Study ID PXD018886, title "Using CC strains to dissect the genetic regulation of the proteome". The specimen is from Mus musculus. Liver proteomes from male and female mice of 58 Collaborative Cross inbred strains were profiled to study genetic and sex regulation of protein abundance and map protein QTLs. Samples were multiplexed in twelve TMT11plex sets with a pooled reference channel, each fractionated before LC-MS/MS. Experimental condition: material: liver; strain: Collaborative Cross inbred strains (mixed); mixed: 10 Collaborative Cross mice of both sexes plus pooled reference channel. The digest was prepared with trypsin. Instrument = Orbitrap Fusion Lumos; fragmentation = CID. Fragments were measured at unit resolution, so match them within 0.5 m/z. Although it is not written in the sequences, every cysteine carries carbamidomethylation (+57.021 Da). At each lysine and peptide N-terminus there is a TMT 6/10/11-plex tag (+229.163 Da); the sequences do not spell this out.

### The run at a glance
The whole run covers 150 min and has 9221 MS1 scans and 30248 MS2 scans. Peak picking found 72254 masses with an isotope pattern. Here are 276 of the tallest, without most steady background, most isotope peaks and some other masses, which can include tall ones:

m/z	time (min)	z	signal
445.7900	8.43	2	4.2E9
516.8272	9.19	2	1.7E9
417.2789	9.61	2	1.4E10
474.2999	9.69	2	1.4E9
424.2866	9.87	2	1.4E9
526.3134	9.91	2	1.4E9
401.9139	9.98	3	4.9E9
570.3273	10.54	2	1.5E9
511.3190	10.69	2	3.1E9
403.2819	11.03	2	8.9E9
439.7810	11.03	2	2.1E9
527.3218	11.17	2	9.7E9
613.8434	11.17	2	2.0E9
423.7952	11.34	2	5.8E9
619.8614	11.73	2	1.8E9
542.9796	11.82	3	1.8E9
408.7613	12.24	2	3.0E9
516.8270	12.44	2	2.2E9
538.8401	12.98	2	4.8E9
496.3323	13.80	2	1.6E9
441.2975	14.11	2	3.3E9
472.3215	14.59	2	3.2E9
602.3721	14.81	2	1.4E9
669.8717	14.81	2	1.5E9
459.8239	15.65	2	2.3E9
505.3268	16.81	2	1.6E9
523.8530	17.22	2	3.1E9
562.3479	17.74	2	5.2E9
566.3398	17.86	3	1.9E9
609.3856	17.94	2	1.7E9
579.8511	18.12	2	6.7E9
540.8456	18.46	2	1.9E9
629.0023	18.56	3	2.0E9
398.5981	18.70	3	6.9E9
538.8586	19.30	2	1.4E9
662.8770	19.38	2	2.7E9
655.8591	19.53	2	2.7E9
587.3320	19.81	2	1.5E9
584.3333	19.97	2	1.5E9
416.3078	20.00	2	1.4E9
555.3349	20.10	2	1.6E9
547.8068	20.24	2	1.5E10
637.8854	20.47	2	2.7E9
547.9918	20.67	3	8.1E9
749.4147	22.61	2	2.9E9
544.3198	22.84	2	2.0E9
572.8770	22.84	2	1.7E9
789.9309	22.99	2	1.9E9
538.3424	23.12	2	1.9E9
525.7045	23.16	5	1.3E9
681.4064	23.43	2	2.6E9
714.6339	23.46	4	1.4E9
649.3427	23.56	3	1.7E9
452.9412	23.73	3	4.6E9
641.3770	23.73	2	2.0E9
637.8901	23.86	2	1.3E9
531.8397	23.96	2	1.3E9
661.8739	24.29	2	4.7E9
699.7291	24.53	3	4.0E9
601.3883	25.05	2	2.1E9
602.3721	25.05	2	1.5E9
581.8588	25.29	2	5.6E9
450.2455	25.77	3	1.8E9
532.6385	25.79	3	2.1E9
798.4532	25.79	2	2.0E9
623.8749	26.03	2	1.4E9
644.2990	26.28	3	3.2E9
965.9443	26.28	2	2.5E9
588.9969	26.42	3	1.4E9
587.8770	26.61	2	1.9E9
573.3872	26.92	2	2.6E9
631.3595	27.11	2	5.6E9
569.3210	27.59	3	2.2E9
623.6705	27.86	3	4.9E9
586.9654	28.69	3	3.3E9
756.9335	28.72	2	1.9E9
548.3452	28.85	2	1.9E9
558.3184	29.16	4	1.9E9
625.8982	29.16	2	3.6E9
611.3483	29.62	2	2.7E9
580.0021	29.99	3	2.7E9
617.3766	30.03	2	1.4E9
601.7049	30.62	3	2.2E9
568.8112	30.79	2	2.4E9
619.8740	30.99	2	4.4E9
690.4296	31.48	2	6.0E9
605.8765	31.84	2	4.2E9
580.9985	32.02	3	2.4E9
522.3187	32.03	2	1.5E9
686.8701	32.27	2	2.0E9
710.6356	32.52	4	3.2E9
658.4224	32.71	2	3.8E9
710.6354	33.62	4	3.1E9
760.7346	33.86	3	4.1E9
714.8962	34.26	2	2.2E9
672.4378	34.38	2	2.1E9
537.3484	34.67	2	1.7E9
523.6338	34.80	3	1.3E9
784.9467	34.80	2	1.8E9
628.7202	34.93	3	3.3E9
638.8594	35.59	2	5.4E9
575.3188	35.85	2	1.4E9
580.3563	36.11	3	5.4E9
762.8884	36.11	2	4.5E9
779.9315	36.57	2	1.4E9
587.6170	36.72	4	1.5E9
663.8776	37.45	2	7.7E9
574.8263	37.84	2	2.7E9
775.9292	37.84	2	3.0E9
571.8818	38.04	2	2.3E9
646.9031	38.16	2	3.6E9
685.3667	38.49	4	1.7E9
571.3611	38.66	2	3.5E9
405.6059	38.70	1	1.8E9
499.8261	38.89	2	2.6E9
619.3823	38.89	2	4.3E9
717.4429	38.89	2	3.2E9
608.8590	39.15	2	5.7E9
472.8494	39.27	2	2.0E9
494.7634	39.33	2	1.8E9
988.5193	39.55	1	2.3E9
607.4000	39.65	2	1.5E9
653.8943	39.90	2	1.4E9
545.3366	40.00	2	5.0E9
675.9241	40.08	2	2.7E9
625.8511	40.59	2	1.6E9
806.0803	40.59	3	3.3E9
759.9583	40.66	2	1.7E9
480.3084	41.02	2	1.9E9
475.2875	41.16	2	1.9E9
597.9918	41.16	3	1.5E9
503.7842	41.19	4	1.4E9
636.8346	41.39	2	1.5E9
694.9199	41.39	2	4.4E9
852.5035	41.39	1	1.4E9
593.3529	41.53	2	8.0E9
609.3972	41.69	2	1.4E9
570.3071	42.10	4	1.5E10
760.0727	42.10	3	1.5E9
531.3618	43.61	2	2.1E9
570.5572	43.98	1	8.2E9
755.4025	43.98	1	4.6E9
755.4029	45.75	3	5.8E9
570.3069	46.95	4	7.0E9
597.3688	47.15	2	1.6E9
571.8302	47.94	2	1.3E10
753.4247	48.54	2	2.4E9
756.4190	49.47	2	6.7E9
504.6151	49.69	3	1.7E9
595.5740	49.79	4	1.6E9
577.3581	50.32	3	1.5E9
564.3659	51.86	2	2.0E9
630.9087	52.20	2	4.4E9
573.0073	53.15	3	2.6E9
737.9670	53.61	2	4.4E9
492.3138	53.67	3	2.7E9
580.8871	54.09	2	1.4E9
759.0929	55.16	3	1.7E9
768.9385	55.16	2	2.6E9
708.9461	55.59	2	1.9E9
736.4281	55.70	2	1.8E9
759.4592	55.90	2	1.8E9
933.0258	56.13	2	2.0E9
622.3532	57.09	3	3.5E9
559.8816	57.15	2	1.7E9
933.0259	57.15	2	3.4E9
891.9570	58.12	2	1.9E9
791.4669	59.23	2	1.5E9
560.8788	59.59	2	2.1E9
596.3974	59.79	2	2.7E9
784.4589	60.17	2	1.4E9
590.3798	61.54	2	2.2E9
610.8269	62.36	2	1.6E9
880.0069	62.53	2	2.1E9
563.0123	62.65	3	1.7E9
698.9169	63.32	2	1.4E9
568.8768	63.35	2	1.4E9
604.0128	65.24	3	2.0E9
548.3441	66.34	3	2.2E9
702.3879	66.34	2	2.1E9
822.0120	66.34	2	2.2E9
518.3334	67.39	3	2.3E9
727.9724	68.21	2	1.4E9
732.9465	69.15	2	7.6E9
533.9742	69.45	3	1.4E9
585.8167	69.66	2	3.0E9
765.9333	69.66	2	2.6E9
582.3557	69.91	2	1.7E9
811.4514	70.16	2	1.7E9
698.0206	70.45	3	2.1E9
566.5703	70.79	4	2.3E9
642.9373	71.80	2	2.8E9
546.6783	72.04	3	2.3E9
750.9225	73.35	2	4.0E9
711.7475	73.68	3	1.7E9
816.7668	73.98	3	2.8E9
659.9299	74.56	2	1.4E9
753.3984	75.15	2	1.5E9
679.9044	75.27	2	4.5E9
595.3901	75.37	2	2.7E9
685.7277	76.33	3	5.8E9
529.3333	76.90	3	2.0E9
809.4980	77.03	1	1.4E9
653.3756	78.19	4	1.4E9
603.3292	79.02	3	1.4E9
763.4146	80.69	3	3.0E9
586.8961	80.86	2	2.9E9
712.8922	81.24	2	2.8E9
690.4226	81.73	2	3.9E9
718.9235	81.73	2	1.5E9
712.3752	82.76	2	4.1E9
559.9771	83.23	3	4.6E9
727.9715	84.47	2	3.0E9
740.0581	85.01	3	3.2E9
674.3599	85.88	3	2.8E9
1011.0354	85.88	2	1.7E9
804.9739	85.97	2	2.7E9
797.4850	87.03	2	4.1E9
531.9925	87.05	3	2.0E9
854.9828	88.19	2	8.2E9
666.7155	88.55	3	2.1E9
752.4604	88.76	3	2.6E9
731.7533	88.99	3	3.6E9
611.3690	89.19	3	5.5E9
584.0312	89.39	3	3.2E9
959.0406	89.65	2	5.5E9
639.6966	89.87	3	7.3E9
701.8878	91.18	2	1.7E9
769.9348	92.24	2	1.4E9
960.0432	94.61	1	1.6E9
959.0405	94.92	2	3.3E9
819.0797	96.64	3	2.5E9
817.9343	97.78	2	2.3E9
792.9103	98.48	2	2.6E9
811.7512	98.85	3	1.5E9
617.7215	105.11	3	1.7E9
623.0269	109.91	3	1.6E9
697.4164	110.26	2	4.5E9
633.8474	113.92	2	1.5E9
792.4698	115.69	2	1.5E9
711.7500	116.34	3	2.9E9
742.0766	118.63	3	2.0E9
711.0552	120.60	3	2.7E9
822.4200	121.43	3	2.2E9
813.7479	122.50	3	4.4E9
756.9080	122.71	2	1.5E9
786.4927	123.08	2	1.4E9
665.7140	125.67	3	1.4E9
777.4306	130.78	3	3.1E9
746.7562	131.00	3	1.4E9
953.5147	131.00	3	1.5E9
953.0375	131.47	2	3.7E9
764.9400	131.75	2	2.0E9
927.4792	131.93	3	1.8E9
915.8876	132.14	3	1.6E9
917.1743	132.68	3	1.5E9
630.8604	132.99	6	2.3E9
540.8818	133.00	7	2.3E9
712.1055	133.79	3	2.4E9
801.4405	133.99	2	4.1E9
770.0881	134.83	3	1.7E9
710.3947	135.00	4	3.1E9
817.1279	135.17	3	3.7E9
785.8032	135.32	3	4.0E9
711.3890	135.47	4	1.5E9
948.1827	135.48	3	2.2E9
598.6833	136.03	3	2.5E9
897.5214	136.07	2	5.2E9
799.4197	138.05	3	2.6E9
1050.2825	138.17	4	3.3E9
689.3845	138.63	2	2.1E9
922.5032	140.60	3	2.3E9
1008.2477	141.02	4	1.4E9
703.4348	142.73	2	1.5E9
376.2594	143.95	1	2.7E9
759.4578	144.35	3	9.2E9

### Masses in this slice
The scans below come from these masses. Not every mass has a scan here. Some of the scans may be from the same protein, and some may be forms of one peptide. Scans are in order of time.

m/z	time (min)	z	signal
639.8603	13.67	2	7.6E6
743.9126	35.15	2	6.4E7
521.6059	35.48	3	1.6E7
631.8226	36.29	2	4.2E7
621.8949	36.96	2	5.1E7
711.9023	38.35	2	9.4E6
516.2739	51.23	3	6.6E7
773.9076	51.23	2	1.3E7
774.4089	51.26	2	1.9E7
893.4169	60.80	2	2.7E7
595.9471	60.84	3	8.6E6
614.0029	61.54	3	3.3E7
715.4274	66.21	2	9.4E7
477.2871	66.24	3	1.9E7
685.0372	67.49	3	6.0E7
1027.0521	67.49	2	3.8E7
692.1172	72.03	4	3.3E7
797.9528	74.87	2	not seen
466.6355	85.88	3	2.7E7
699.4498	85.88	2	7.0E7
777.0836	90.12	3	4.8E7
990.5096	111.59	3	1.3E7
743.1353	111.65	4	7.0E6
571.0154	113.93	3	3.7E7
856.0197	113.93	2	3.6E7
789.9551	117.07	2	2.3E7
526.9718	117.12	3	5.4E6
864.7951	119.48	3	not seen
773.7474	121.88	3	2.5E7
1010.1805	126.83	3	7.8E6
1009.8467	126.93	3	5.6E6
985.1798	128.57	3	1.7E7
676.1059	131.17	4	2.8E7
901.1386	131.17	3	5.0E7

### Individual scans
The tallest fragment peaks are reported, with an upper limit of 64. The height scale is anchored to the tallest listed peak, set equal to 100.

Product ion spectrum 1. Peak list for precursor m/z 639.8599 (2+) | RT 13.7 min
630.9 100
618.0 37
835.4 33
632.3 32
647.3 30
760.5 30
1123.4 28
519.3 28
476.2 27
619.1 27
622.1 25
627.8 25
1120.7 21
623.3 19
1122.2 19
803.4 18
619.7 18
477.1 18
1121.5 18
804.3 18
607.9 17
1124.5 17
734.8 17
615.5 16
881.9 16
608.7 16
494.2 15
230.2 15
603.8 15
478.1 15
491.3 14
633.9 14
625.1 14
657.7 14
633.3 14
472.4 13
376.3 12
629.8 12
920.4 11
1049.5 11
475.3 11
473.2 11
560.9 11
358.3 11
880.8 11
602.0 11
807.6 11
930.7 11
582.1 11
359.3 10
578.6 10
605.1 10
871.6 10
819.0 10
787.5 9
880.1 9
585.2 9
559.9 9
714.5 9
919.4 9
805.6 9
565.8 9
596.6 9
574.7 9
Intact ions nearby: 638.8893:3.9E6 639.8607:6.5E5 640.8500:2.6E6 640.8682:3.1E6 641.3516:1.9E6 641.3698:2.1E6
Hits: {"EMAADGVK": "95%"}
From: Intermembrane lipid transfer protein VPS13A (Vps13a, Q5H8C4)
Peak identities: 630.9 -> prec-H2O²⁺; 632.3 -> b4; 647.3 -> y4; 633.3 -> b4 13C; 376.3 -> y1; 920.4 -> y7; 475.3 -> y2; 358.3 -> y1-H2O

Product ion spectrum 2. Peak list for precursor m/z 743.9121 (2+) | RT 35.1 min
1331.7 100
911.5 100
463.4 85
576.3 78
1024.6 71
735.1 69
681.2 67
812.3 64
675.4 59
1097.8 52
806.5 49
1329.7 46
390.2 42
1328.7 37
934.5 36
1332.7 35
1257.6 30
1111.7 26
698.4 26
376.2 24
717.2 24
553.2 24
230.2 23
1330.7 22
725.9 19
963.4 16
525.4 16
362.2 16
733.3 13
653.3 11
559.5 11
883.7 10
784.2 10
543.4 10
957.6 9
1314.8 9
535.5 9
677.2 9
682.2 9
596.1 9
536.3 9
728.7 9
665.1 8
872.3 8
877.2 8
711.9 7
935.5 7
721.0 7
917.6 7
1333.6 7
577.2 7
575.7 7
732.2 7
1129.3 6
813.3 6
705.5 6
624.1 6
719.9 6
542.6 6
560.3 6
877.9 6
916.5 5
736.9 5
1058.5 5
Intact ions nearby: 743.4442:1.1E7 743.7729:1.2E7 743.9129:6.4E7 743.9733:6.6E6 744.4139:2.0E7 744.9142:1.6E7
Hits: {"CYQMVISK": "99%"}
From: Interferon-induced protein with tetratricopeptide repeats 3 (Ifit3, Q64345)
Peak identities: 911.5 -> b5; 463.4 -> y2; 576.3 -> y3; 1024.6 -> b6; 735.1 -> prec-H2O²⁺; 681.2 -> b3; 812.3 -> b4; 675.4 -> y4; 1097.8 -> y7; 806.5 -> y5; 390.2 -> b1; 934.5 -> y6; 376.2 -> y1; 553.2 -> b2; 525.4 -> a2; 362.2 -> a1; 653.3 -> a3; 682.2 -> b3 13C; 935.5 -> y6 13C; 917.6 -> y6-NH3; 577.2 -> y3 13C; 813.3 -> b4 13C; 916.5 -> y6-H2O

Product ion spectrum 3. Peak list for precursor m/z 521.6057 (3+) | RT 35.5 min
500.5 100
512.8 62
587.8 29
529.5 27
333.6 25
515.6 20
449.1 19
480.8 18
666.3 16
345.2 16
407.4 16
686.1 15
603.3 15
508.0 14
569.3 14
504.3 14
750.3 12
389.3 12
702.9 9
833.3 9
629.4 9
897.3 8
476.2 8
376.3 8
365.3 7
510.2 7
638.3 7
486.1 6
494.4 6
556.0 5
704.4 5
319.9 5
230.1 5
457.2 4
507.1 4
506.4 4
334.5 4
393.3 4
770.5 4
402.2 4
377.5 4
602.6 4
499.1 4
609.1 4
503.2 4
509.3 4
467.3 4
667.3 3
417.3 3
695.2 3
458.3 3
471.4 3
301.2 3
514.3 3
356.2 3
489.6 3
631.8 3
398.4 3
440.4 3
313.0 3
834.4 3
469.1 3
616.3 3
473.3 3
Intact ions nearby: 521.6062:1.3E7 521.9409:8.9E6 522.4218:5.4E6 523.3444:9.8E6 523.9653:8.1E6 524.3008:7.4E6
Hits: {"APMHFM(+15.99)VDTLR": "99%"}
From: Serine hydrolase-like protein (Serhl, Q9EPB5)
Peak identities: 587.8 -> b8²⁺; 529.5 -> b3; 333.6 -> b4²⁺; 515.6 -> prec-H2O³⁺; 449.1 -> y7²⁺; 480.8 -> b6²⁺; 666.3 -> b4; 407.4 -> b5²⁺; 603.3 -> y5; 504.3 -> y4; 750.3 -> y6; 389.3 -> y3; 629.4 -> b9-H2O²⁺; 897.3 -> y7; 667.3 -> b4 13C; 301.2 -> b1; 631.8 -> y10²⁺

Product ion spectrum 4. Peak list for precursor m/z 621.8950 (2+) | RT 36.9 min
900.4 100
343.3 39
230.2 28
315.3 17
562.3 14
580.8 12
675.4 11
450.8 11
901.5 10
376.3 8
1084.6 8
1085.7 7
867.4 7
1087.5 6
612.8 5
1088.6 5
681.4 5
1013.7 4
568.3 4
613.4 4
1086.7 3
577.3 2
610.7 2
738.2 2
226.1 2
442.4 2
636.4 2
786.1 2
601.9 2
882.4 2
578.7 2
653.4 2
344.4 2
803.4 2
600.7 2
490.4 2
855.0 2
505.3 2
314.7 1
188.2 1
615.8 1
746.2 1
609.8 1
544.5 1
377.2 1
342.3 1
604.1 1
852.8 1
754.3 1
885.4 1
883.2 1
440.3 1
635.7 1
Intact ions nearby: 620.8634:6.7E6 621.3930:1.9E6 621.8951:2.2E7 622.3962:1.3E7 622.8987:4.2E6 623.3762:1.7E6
Hits: {"LPQLGEK": "99%"}
From: Cell cycle and apoptosis regulator protein 2 (Ccar2, Q8VDP4)
Peak identities: 900.4 -> y6; 343.3 -> b1; 315.3 -> a1; 562.3 -> y3; 675.4 -> y4; 450.8 -> y6²⁺; 901.5 -> y6 13C; 376.3 -> y1; 867.4 -> b6; 612.8 -> prec-H2O²⁺; 681.4 -> b4; 568.3 -> b3; 377.2 -> y1 13C

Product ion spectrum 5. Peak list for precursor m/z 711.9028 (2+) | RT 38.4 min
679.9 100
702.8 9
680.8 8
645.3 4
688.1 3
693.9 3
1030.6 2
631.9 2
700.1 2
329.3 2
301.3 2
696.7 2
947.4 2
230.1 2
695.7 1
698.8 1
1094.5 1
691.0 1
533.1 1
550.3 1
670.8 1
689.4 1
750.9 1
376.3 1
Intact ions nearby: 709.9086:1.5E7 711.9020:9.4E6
Hits: {"VM(+15.99)GPGVSYLVR": "90%"}
From: SHC-transforming protein 1 (Shc1, P98083)
Peak identities: 702.8 -> prec-H2O²⁺; 550.3 -> y4

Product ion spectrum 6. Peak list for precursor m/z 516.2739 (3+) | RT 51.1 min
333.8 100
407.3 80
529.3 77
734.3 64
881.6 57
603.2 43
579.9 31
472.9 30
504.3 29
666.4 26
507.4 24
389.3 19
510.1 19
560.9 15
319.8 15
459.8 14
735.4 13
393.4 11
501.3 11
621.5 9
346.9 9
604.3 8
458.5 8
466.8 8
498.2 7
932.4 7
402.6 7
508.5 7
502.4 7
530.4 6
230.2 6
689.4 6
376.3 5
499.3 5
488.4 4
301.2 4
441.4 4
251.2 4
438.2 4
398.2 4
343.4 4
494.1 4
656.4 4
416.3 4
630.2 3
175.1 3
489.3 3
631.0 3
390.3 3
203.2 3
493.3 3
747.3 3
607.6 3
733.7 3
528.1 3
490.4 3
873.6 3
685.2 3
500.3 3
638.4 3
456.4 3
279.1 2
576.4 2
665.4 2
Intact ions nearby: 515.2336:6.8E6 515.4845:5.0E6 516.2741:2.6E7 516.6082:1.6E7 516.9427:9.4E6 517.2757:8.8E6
Against scan 3, this peptide measures about 16.00 Da lighter. Recurring here: that scan's b1, b3, b4, b4²⁺, b5²⁺, y3, y4 and y5. Shifted by that mass, divided by the ion's charge: scan 3's b6²⁺ to 472.9, b8²⁺ to 579.9, y6 to 734.3, y7 to 881.6, y7²⁺ to 441.4.
Hits: {"APMHFMVDTLR": "99%"}
From: Serine hydrolase-like protein (Serhl, Q9EPB5)
Peak identities: 333.8 -> b4²⁺; 407.3 -> b5²⁺; 529.3 -> b3; 734.3 -> y6; 881.6 -> y7; 603.2 -> y5; 579.9 -> b8²⁺; 472.9 -> b6²⁺; 504.3 -> y4; 666.4 -> b4; 389.3 -> y3; 510.1 -> y8²⁺; 735.4 -> y6 13C; 621.5 -> b9-H2O²⁺; 604.3 -> y5 13C; 530.4 -> b3 13C; 301.2 -> b1; 441.4 -> y7²⁺; 398.2 -> b2; 175.1 -> y1; 390.3 -> y3 13C

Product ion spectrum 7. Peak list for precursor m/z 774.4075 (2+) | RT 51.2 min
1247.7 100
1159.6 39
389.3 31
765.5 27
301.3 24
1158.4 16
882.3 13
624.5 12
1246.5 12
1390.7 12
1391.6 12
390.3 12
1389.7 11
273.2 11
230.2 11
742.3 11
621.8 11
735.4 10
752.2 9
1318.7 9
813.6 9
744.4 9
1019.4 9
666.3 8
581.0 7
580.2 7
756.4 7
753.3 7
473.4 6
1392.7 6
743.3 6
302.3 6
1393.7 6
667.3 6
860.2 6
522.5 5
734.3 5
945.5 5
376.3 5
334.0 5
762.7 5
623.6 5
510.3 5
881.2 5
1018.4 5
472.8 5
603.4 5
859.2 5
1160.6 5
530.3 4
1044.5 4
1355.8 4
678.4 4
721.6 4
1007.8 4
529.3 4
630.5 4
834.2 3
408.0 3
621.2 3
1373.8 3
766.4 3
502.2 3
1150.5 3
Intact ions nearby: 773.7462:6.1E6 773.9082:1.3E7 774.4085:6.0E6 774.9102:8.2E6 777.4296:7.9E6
Hits: {"APMHFMVDTLR via the M+1 peak": "99%"}
From: Serine hydrolase-like protein (Serhl, Q9EPB5)
Peak identities: 389.3 -> y3; 301.3 -> b1; 1158.4 -> b8; 1246.5 -> y10; 390.3 -> y3 13C; 273.2 -> a1; 813.6 -> b5; 666.3 -> b4; 734.3 -> y6; 1018.4 -> y8; 603.4 -> y5; 529.3 -> b3

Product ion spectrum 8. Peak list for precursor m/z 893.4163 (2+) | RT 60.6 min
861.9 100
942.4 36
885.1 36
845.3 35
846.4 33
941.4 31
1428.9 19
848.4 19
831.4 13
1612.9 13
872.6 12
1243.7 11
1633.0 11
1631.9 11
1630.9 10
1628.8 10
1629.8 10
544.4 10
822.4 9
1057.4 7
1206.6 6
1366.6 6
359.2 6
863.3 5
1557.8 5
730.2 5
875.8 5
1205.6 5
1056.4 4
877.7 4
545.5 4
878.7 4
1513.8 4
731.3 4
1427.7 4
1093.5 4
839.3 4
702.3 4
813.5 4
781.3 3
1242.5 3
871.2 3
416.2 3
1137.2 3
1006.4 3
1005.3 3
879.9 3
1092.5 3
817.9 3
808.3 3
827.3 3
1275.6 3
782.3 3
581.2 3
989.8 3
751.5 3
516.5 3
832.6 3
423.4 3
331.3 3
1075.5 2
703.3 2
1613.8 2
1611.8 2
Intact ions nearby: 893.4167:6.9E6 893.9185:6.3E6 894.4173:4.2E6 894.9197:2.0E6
Hits: {"EGQWDCSLCFVR": "99%"}
From: E3 SUMO-protein ligase RanBP2 (Ranbp2, Q9ERU9)
Peak identities: 845.3 -> b5; 941.4 -> y7; 544.4 -> b3; 359.2 -> b1; 730.2 -> b4; 1205.6 -> b8; 1056.4 -> y8; 545.5 -> b3 13C; 1427.7 -> y11; 702.3 -> a4; 781.3 -> y6; 1242.5 -> y9; 416.2 -> b2; 1005.3 -> b6; 1092.5 -> b7; 827.3 -> b5-H2O; 581.2 -> y4; 516.5 -> a3; 331.3 -> a1; 1075.5 -> b7-NH3; 1611.8 -> b11

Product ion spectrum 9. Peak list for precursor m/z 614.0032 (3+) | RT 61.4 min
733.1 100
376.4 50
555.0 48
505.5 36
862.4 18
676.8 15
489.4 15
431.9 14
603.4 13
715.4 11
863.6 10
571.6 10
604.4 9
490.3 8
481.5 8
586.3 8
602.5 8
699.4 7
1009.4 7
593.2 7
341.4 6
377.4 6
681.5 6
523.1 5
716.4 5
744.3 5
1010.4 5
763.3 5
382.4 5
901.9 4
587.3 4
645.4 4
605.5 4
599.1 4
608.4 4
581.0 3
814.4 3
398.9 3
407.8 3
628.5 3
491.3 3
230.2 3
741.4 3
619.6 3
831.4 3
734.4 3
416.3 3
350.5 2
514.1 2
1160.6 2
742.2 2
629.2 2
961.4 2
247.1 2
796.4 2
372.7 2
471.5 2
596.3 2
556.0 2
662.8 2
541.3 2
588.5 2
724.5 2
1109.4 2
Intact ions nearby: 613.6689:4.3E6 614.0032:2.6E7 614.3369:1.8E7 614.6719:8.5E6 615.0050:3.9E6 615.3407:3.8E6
Hits: {"QVATDSM(+15.99)FEPLK": "99%"}
From: Dynein axonemal heavy chain 17 (Dnah17, Q69Z23)
Peak identities: 733.1 -> b11²⁺; 376.4 -> y1; 505.5 -> y6²⁺; 862.4 -> y5; 676.8 -> b10²⁺; 489.4 -> y2; 431.9 -> y5²⁺; 715.4 -> y4; 863.6 -> y5 13C; 586.3 -> y3; 1009.4 -> y6; 377.4 -> y1 13C; 716.4 -> y4 13C; 744.3 -> b5; 1010.4 -> y6 13C; 831.4 -> b6; 416.3 -> b6²⁺; 629.2 -> b4

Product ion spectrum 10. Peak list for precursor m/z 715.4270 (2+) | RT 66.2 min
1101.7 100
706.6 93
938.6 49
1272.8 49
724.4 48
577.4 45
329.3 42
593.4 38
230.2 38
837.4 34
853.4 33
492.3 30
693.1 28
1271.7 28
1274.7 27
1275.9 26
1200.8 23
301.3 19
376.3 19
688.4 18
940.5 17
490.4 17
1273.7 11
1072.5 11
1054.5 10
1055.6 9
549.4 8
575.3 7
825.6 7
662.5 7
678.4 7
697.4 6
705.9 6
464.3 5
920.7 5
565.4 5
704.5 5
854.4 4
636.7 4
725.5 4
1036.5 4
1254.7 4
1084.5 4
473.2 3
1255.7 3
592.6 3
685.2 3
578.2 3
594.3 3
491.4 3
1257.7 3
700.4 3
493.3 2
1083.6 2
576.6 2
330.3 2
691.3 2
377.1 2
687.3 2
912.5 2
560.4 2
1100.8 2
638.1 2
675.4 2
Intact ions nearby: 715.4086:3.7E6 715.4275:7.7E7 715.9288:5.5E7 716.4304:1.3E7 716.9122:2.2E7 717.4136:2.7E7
Hits: {"VYTLFSNK": "99%"}
From: Adenylate kinase 4, mitochondrial (Ak4, Q9WUR9)
Peak identities: 1101.7 -> y7; 706.6 -> prec-H2O²⁺; 938.6 -> y6; 724.4 -> y4; 577.4 -> y3; 329.3 -> b1; 593.4 -> b3; 837.4 -> y5; 853.4 -> b5; 492.3 -> b2; 301.3 -> a1; 376.3 -> y1; 688.4 -> b4-H2O; 940.5 -> b6; 490.4 -> y2; 1054.5 -> b7; 575.3 -> b3-H2O; 825.6 -> a5; 678.4 -> a4; 464.3 -> a2; 565.4 -> a3; 854.4 -> b5 13C; 725.5 -> y4 13C; 1036.5 -> b7-H2O; 1084.5 -> y7-NH3; 473.2 -> y2-NH3; 578.2 -> y3 13C; 594.3 -> b3 13C; 491.4 -> y2 13C; 493.3 -> b2 13C; 1083.6 -> y7-H2O; 377.1 -> y1 13C; 912.5 -> a6; 560.4 -> y3-NH3

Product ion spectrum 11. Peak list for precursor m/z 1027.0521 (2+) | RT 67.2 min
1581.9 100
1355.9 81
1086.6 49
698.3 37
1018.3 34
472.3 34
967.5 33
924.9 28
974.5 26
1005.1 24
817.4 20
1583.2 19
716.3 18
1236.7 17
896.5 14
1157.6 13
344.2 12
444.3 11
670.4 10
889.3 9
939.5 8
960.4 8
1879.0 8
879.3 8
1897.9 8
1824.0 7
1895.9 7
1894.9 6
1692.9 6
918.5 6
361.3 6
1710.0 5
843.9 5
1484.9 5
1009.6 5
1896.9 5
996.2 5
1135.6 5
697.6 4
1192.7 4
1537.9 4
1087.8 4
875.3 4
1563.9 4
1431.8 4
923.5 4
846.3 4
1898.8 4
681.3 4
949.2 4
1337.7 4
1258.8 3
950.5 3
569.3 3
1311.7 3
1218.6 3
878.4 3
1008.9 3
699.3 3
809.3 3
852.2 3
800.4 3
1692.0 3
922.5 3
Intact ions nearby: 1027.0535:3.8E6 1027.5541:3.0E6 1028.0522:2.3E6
Hits: {"NQPEPTAPATPMTSLLR": "99%"}
From: Sodium- and chloride-dependent GABA transporter 2 (Slc6a13, P31649)
Peak identities: 1581.9 -> y15; 1355.9 -> y13; 1086.6 -> y10; 698.3 -> b4; 1018.3 -> prec-H2O²⁺; 472.3 -> b2; 967.5 -> b7; 817.4 -> y7; 1236.7 -> b10; 896.5 -> b6; 1157.6 -> y11; 344.2 -> b1; 444.3 -> a2; 670.4 -> a4; 939.5 -> a7; 1879.0 -> b16; 879.3 -> b6-NH3; 1692.9 -> y16-NH3; 918.5 -> y8; 1710.0 -> y16; 1135.6 -> b9; 1087.8 -> y10 13C; 1563.9 -> y15-H2O; 681.3 -> b4-NH3; 1337.7 -> y13-H2O; 1258.8 -> y12; 950.5 -> b7-NH3; 569.3 -> b3; 1218.6 -> b10-H2O; 878.4 -> b6-H2O; 699.3 -> b4 13C; 800.4 -> y7-NH3; 1692.0 -> y16-H2O

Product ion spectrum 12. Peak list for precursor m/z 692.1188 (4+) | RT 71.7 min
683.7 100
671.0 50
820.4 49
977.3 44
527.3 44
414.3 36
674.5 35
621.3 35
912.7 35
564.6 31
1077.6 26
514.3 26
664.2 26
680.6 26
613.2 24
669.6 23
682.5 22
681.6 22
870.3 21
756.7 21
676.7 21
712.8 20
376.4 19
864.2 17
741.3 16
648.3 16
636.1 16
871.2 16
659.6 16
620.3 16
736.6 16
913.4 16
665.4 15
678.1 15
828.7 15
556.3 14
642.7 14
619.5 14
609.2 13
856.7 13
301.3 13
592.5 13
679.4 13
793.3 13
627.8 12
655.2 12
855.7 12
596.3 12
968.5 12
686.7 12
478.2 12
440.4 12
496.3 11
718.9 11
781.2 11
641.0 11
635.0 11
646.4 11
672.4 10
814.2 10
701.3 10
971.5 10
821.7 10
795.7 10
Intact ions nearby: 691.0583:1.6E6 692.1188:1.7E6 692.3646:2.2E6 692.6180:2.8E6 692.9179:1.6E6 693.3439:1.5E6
Hits: unidentified

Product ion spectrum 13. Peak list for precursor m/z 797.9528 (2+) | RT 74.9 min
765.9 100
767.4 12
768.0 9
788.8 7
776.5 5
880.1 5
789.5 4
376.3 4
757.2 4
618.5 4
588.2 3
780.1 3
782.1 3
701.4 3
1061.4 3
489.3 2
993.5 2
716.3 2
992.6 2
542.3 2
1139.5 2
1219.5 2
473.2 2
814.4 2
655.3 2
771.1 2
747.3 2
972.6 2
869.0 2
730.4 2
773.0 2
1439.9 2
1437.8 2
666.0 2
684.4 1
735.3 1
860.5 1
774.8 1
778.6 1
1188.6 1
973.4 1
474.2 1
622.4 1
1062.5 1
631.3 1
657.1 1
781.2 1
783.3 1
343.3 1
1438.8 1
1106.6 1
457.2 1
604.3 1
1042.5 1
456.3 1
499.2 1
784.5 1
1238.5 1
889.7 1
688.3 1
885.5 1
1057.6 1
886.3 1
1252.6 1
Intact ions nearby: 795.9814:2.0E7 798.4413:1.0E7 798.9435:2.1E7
Hits: {"IMNM(+15.99)IEEIK": "80%", "IM(+15.99)NMIEEIK": "10%"}
From: BAR/IMD domain-containing adapter protein 2-like 1 (Baiap2l1, Q9DBJ3)
Peak identities (first sequence): 376.3 -> y1; 618.5 -> y3; 588.2 -> b3; 489.3 -> y2

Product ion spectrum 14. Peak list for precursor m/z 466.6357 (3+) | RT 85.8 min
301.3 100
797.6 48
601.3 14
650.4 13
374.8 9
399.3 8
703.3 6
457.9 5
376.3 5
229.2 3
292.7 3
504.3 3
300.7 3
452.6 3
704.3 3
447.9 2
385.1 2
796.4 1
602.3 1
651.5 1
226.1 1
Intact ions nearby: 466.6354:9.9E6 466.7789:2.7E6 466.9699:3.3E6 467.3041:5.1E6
Hits: {"IPPLFPQK": "99%"}
From: Cell cycle and apoptosis regulator protein 2 (Ccar2, Q8VDP4)
Peak identities: 301.3 -> y3²⁺; 797.6 -> b5; 601.3 -> y3; 650.4 -> b4; 374.8 -> y4²⁺; 399.3 -> b5²⁺; 376.3 -> y1; 504.3 -> y2; 602.3 -> y3 13C; 651.5 -> b4 13C

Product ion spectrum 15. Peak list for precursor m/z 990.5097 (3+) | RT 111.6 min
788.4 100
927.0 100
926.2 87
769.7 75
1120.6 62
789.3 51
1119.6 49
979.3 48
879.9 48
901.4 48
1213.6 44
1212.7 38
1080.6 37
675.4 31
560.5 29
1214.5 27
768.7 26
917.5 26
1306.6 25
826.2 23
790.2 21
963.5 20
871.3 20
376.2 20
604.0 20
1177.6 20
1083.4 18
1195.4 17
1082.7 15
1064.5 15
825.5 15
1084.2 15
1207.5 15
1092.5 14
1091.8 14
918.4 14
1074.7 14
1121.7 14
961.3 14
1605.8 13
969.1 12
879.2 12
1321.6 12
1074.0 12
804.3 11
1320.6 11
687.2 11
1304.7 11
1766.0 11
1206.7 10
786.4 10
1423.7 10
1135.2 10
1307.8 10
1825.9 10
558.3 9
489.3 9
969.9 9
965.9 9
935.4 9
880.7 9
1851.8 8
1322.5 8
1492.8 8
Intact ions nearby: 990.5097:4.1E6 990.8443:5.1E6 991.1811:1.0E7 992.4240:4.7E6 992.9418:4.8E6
Hits: {"QVM(+15.99)ALCTYPNLLNSPSFPEDAK": "99%"}
From: Alanine aminotransferase 2 (Gpt2, Q8BGT5)
Peak identities: 788.4 -> y5 or b5; 926.2 -> b14²⁺; 1119.6 -> y8; 879.9 -> y14²⁺; 1212.7 -> b8; 675.4 -> b4; 560.5 -> y8²⁺; 768.7 -> b11²⁺; 1306.6 -> y21²⁺; 376.2 -> y1; 604.0 -> y9²⁺; 1195.4 -> b8-NH3 or b19-H2O²⁺; 825.5 -> b12²⁺; 1091.8 -> y17²⁺ or b17²⁺; 961.3 -> y15²⁺; 1321.6 -> y10 13C; 1320.6 -> y10; 1206.7 -> y9; 1423.7 -> b10; 935.4 -> y6

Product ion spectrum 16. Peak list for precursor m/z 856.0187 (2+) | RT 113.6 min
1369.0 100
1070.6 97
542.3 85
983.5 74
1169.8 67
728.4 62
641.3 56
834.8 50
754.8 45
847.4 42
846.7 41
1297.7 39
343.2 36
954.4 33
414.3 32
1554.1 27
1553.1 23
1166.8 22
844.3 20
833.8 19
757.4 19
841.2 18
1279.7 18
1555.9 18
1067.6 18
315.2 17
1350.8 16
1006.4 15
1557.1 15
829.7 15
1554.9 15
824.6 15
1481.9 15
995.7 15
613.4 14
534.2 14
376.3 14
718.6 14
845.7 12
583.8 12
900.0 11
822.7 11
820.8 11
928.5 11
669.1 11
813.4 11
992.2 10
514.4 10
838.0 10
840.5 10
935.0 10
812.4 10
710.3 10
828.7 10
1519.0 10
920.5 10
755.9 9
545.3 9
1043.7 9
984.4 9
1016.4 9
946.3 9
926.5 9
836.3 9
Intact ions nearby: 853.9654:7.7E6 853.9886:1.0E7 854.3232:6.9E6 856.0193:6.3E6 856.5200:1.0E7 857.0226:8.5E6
Hits: {"LAQVSPELVLASVR": "99%"}
From: Exportin-T (Xpot, Q9CRT8)
Peak identities: 1369.0 -> y13; 1070.6 -> y10; 542.3 -> b3; 983.5 -> y9; 1169.8 -> y11; 728.4 -> b5; 641.3 -> b4; 847.4 -> prec-H2O²⁺; 1297.7 -> y12; 343.2 -> b1; 954.4 -> b7; 414.3 -> b2; 1166.8 -> b9; 757.4 -> y7; 1279.7 -> b10; 1067.6 -> b8; 315.2 -> a1; 1350.8 -> b11; 613.4 -> a4; 514.4 -> a3; 710.3 -> b5-H2O; 545.3 -> y5; 984.4 -> y9 13C; 926.5 -> a7

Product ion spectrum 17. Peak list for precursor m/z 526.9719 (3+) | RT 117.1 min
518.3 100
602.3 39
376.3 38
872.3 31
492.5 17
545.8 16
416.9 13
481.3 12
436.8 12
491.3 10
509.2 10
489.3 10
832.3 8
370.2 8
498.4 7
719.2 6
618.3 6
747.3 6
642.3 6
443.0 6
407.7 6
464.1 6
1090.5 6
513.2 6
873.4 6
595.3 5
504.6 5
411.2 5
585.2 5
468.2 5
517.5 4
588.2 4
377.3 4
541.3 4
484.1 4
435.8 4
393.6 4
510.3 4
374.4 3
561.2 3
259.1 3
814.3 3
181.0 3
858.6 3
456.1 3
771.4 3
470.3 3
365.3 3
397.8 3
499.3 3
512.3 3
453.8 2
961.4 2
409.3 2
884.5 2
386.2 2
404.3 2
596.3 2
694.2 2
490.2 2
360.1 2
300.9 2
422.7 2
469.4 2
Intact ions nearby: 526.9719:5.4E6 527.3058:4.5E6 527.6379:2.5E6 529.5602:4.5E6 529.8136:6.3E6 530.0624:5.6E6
Hits: {"IMNMIEEIK": "99%"}
From: BAR/IMD domain-containing adapter protein 2-like 1 (Baiap2l1, Q9DBJ3)
Peak identities: 602.3 -> b8²⁺; 376.3 -> y1; 545.8 -> b7²⁺; 416.9 -> b5²⁺; 481.3 -> b6²⁺; 489.3 -> y2; 832.3 -> b5; 719.2 -> b4; 618.3 -> y3; 747.3 -> y4; 407.7 -> b5-H2O²⁺; 1090.5 -> b7; 588.2 -> b3; 377.3 -> y1 13C; 814.3 -> b5-H2O; 961.4 -> b6; 490.2 -> y2 13C

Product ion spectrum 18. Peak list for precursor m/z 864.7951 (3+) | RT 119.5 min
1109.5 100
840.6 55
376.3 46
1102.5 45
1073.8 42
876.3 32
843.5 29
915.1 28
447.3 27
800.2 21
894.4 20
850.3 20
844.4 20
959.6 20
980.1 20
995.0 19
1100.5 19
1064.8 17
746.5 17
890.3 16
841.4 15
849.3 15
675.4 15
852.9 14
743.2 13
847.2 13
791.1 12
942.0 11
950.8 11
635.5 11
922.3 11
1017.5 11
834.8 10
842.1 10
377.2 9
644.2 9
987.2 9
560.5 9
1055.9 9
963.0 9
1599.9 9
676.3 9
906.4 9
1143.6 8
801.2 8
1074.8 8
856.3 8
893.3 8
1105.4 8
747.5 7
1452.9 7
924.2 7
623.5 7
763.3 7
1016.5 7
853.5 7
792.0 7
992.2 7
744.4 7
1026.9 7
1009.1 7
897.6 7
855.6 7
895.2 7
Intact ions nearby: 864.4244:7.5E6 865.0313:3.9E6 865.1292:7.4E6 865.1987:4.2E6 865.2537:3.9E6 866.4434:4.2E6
Hits: {"NGSGVVFGQTSSTFTFADLAK": "99%"}
From: E3 SUMO-protein ligase RanBP2 (Ranbp2, Q9ERU9)
Peak identities: 1109.5 -> b20²⁺; 376.3 -> y1; 1073.8 -> b19²⁺; 915.1 -> b16-H2O²⁺; 447.3 -> y2; 800.2 -> b14²⁺; 850.3 -> b15²⁺; 959.6 -> b17²⁺; 746.5 -> y5; 890.3 -> b7; 675.4 -> y4; 743.2 -> b6; 791.1 -> b14-H2O²⁺; 1017.5 -> b18²⁺; 377.2 -> y1 13C; 644.2 -> b5; 560.5 -> y3; 676.3 -> y4 13C; 893.3 -> y6; 747.5 -> y5 13C; 924.2 -> b16²⁺; 623.5 -> b11-H2O²⁺; 744.4 -> b6 13C

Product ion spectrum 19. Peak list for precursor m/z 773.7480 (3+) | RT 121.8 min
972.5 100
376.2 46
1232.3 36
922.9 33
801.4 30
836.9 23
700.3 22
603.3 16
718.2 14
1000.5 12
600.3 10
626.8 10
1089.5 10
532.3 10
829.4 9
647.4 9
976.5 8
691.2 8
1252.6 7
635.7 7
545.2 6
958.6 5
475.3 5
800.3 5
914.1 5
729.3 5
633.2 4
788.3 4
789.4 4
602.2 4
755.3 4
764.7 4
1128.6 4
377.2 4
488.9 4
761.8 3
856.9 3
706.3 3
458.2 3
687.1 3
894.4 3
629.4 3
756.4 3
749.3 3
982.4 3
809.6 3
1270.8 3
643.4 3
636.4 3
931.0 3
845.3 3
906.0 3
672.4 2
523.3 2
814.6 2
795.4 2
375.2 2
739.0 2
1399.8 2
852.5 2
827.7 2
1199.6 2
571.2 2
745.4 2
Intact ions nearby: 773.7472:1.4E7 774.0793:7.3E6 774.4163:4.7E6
Against scan 1, this peptide measures about 1040.52 Da heavier. Shared peaks include scan 1's y1, y2 and y4.
Hits: {"DALAEATVQAAEMAADGVK": "99%"}
From: Intermembrane lipid transfer protein VPS13A (Vps13a, Q5H8C4)
Peak identities: 972.5 -> b18²⁺; 376.2 -> y1; 922.9 -> b17²⁺; 801.4 -> b14²⁺; 836.9 -> b15²⁺; 700.3 -> b12²⁺ or y5-H2O; 718.2 -> y5; 1000.5 -> b8; 600.3 -> b4 or b10²⁺; 626.8 -> b11-H2O²⁺; 532.3 -> y3; 647.4 -> y4; 1252.6 -> b11-H2O; 475.3 -> y2; 800.3 -> b6; 729.3 -> b5; 1128.6 -> b9; 377.2 -> y1 13C; 894.4 -> b16²⁺; 629.4 -> y4-H2O; 982.4 -> b8-H2O; 1270.8 -> b11; 1399.8 -> b12; 1199.6 -> b10

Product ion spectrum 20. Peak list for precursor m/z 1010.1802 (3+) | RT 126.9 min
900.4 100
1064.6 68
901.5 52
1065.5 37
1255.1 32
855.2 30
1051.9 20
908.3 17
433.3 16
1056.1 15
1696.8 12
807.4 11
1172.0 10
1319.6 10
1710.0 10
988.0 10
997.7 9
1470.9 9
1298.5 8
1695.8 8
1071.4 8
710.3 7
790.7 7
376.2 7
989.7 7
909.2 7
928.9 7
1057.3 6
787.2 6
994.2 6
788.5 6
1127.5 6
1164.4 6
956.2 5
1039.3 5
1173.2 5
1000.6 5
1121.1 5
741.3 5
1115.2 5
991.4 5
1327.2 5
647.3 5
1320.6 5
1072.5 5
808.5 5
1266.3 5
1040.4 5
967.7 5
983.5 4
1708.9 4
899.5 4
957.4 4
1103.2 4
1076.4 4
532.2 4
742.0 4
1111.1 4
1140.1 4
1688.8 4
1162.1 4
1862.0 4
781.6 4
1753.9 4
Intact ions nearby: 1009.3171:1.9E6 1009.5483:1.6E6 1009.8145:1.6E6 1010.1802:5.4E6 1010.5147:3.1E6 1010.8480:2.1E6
Hits: {"GEEEILPPCNLQVFTYTCDVGK via the M+1 peak": "99%"}
From: Retinol dehydrogenase 10 (Rdh10, Q8VCH7)
Peak identities: 900.4 -> b6; 1064.6 -> y16²⁺; 901.5 -> b6 13C; 855.2 -> b13²⁺; 1051.9 -> b16-H2O²⁺ or b16-NH3²⁺; 908.3 -> y6; 433.3 -> y2; 807.4 -> y5; 1319.6 -> y9; 997.7 -> b7; 1298.5 -> b20²⁺; 1071.4 -> y7; 376.2 -> y1; 909.2 -> y6 13C; 787.2 -> b5; 1121.1 -> y17²⁺; 741.3 -> b11²⁺; 647.3 -> y4; 1320.6 -> y9 13C; 1072.5 -> y7 13C; 808.5 -> y5 13C; 967.7 -> y14²⁺; 1708.9 -> b13; 1076.4 -> b8-H2O; 532.2 -> y3; 1111.1 -> b17²⁺

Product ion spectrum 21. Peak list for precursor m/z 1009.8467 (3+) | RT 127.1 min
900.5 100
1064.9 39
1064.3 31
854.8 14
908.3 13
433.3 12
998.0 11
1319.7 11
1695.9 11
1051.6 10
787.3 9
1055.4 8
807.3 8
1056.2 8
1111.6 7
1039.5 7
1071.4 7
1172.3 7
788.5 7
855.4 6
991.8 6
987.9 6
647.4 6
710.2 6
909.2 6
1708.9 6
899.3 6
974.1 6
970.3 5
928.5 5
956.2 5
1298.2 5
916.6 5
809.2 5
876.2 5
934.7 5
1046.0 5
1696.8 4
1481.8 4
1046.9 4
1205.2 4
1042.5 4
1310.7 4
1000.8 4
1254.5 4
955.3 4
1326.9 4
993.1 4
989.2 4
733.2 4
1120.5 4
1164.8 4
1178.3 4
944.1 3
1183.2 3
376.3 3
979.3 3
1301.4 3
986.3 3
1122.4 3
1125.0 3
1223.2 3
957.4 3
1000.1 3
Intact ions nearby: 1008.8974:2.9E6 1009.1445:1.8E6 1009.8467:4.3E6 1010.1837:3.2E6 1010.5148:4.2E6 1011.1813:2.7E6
Hits: {"GEEEILPPCNLQVFTYTCDVGK": "99%"}
From: Retinol dehydrogenase 10 (Rdh10, Q8VCH7)
Peak identities: 900.5 -> b6; 1064.9 -> y16²⁺; 854.8 -> b13²⁺; 908.3 -> y6; 433.3 -> y2; 1319.7 -> y9; 1051.6 -> b16-H2O²⁺; 787.3 -> b5; 1055.4 -> y16-H2O²⁺; 807.3 -> y5; 1071.4 -> y7; 647.4 -> y4; 909.2 -> y6 13C; 1708.9 -> b13; 928.5 -> b14²⁺; 1481.8 -> b11; 1254.5 -> b9; 376.3 -> y1

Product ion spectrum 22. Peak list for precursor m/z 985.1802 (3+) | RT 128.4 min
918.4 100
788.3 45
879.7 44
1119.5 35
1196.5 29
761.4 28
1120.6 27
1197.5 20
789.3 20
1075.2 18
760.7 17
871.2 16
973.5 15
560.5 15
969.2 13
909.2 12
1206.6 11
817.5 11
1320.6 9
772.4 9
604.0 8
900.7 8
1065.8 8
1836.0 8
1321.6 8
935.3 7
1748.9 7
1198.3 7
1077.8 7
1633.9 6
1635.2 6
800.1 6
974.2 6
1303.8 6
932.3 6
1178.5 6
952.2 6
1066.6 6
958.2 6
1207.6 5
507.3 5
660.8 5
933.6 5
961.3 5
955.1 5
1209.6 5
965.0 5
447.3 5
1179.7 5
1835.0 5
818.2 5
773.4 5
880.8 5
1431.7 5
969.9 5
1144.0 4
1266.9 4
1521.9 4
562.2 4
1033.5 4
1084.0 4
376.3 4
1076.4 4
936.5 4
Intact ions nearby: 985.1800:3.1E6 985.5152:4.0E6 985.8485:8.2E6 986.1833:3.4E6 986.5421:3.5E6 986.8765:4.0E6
Compared with scan 15, this peptide measures about 15.99 Da lighter. Shared peaks include that scan's y1, y8, y8²⁺, y9, y9²⁺, y10 and y14²⁺. Shifted by that mass, divided by the ion's charge: that scan's b12²⁺ to 817.5.
Hits: {"QVMALCTYPNLLNSPSFPEDAK": "99%"}
From: Alanine aminotransferase 2 (Gpt2, Q8BGT5)
Peak identities: 918.4 -> b14²⁺ or y6-NH3; 788.3 -> y5; 879.7 -> y14²⁺; 1119.5 -> y8; 1196.5 -> b8 or b19²⁺; 761.4 -> b11²⁺; 1120.6 -> y8 13C; 789.3 -> y5 13C; 560.5 -> y8²⁺; 909.2 -> b14-H2O²⁺; 1206.6 -> y9; 817.5 -> b12²⁺; 1320.6 -> y10; 772.4 -> b5; 604.0 -> y9²⁺; 1321.6 -> y10 13C; 1633.9 -> b12; 932.3 -> b6; 1178.5 -> b8-H2O; 1207.6 -> y9 13C; 660.8 -> y10²⁺; 447.3 -> y2; 1179.7 -> b8-H2O 13C; 1835.0 -> b14; 773.4 -> b5 13C; 562.2 -> y3; 1033.5 -> b7; 376.3 -> y1

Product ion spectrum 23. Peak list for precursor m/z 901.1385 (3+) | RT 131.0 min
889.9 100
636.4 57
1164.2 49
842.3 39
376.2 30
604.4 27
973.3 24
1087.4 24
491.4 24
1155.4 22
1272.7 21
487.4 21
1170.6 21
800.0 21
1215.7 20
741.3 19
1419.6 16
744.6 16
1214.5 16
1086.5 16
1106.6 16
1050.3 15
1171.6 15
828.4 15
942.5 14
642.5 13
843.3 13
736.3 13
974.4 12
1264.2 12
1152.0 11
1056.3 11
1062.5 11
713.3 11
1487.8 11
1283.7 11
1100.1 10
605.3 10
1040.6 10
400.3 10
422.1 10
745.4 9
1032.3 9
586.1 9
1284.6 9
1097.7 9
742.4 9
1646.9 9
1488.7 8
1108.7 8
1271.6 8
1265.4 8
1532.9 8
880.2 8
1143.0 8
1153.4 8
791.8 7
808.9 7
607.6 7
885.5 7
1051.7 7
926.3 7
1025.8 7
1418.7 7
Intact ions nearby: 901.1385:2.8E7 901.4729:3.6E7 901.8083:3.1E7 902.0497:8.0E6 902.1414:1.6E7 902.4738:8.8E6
Hits: {"AVSPEEMLQGFLNNNSHLDK": "99%"}
From: Serine hydrolase-like protein (Serhl, Q9EPB5)
Peak identities: 636.4 -> b10²⁺; 842.3 -> b6; 376.2 -> y1; 604.4 -> y3; 973.3 -> b7; 491.4 -> y2; 487.4 -> b3 or b7²⁺; 1170.6 -> y8; 741.3 -> y4; 744.6 -> y11²⁺; 1214.5 -> b9; 1086.5 -> b8; 1171.6 -> y8 13C; 828.4 -> y5; 942.5 -> y6; 642.5 -> y9²⁺; 843.3 -> b6 13C; 974.4 -> b7 13C; 1152.0 -> y18²⁺; 1056.3 -> y7; 713.3 -> b5; 1487.8 -> y11; 1283.7 -> y9; 605.3 -> y3 13C; 1040.6 -> b17-H2O²⁺; 400.3 -> b2; 1284.6 -> y9 13C; 742.4 -> y4 13C; 1488.7 -> y11 13C; 1271.6 -> b10; 880.2 -> b14²⁺; 1153.4 -> y8-NH3; 808.9 -> y12²⁺; 607.6 -> b9²⁺; 1418.7 -> b11

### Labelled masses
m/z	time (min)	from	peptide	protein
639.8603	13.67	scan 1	EMAADGVK	Vps13a
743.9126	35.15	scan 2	CYQMVISK	Ifit3
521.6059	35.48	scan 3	APMHFM(+15.99)VDTLR	Serhl
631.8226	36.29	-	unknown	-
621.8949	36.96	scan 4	LPQLGEK	Ccar2
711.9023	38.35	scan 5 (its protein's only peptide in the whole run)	VM(+15.99)GPGVSYLVR	Shc1 (rests on one peptide)
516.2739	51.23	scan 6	APMHFMVDTLR	Serhl
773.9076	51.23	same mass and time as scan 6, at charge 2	APMHFMVDTLR	Serhl
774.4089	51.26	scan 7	APMHFMVDTLR via the M+1 peak	Serhl
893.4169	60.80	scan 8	EGQWDCSLCFVR	Ranbp2
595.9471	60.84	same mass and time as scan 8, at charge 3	EGQWDCSLCFVR	Ranbp2
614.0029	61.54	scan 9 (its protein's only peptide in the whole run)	QVATDSM(+15.99)FEPLK	Dnah17 (rests on one peptide)
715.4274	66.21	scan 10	VYTLFSNK	Ak4
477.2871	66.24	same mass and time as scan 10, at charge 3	VYTLFSNK	Ak4
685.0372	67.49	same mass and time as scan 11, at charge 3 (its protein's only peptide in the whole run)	NQPEPTAPATPMTSLLR	Slc6a13 (rests on one peptide)
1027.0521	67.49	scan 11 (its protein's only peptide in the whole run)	NQPEPTAPATPMTSLLR	Slc6a13 (rests on one peptide)
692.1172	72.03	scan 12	unknown	-
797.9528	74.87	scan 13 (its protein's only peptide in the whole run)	IMNM(+15.99)IEEIK (site uncertain)	Baiap2l1 (rests on one peptide)
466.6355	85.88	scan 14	IPPLFPQK	Ccar2
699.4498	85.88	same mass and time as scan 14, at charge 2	IPPLFPQK	Ccar2
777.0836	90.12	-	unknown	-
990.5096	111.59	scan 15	QVM(+15.99)ALCTYPNLLNSPSFPEDAK	Gpt2
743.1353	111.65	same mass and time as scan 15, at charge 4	QVM(+15.99)ALCTYPNLLNSPSFPEDAK	Gpt2
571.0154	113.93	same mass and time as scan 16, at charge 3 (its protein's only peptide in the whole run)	LAQVSPELVLASVR	Xpot (rests on one peptide)
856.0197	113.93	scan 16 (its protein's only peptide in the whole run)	LAQVSPELVLASVR	Xpot (rests on one peptide)
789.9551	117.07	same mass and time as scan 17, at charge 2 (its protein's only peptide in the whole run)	IMNMIEEIK	Baiap2l1 (rests on one peptide)
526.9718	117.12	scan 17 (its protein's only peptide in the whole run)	IMNMIEEIK	Baiap2l1 (rests on one peptide)
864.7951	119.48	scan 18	NGSGVVFGQTSSTFTFADLAK	Ranbp2
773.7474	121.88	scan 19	DALAEATVQAAEMAADGVK	Vps13a
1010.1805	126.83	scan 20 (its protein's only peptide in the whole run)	GEEEILPPCNLQVFTYTCDVGK via the M+1 peak	Rdh10 (rests on one peptide)
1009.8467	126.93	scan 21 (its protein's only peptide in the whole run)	GEEEILPPCNLQVFTYTCDVGK	Rdh10 (rests on one peptide)
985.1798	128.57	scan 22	QVMALCTYPNLLNSPSFPEDAK	Gpt2
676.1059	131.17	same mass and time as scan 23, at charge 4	AVSPEEMLQGFLNNNSHLDK	Serhl
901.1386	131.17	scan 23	AVSPEEMLQGFLNNNSHLDK	Serhl

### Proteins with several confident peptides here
- Scans 1 and 19: 2 peptides of Intermembrane lipid transfer protein VPS13A (Vps13a, Q5H8C4). These scans cover residues 1176-1194 of its 3166 residues.
- Scans 3, 6, 7 and 23: 2 peptides of Serine hydrolase-like protein (Serhl, Q9EPB5). These scans cover residues 164-183 and 256-266 of its 311 residues.
- Scans 4 and 14: 2 peptides of Cell cycle and apoptosis regulator protein 2 (Ccar2, Q8VDP4). These scans cover residues 87-93 and 155-162 of its 922 residues.
- Scans 8 and 18: 2 peptides of E3 SUMO-protein ligase RanBP2 (Ranbp2, Q9ERU9). These scans cover residues 1559-1570 and 1769-1789 of its 3053 residues.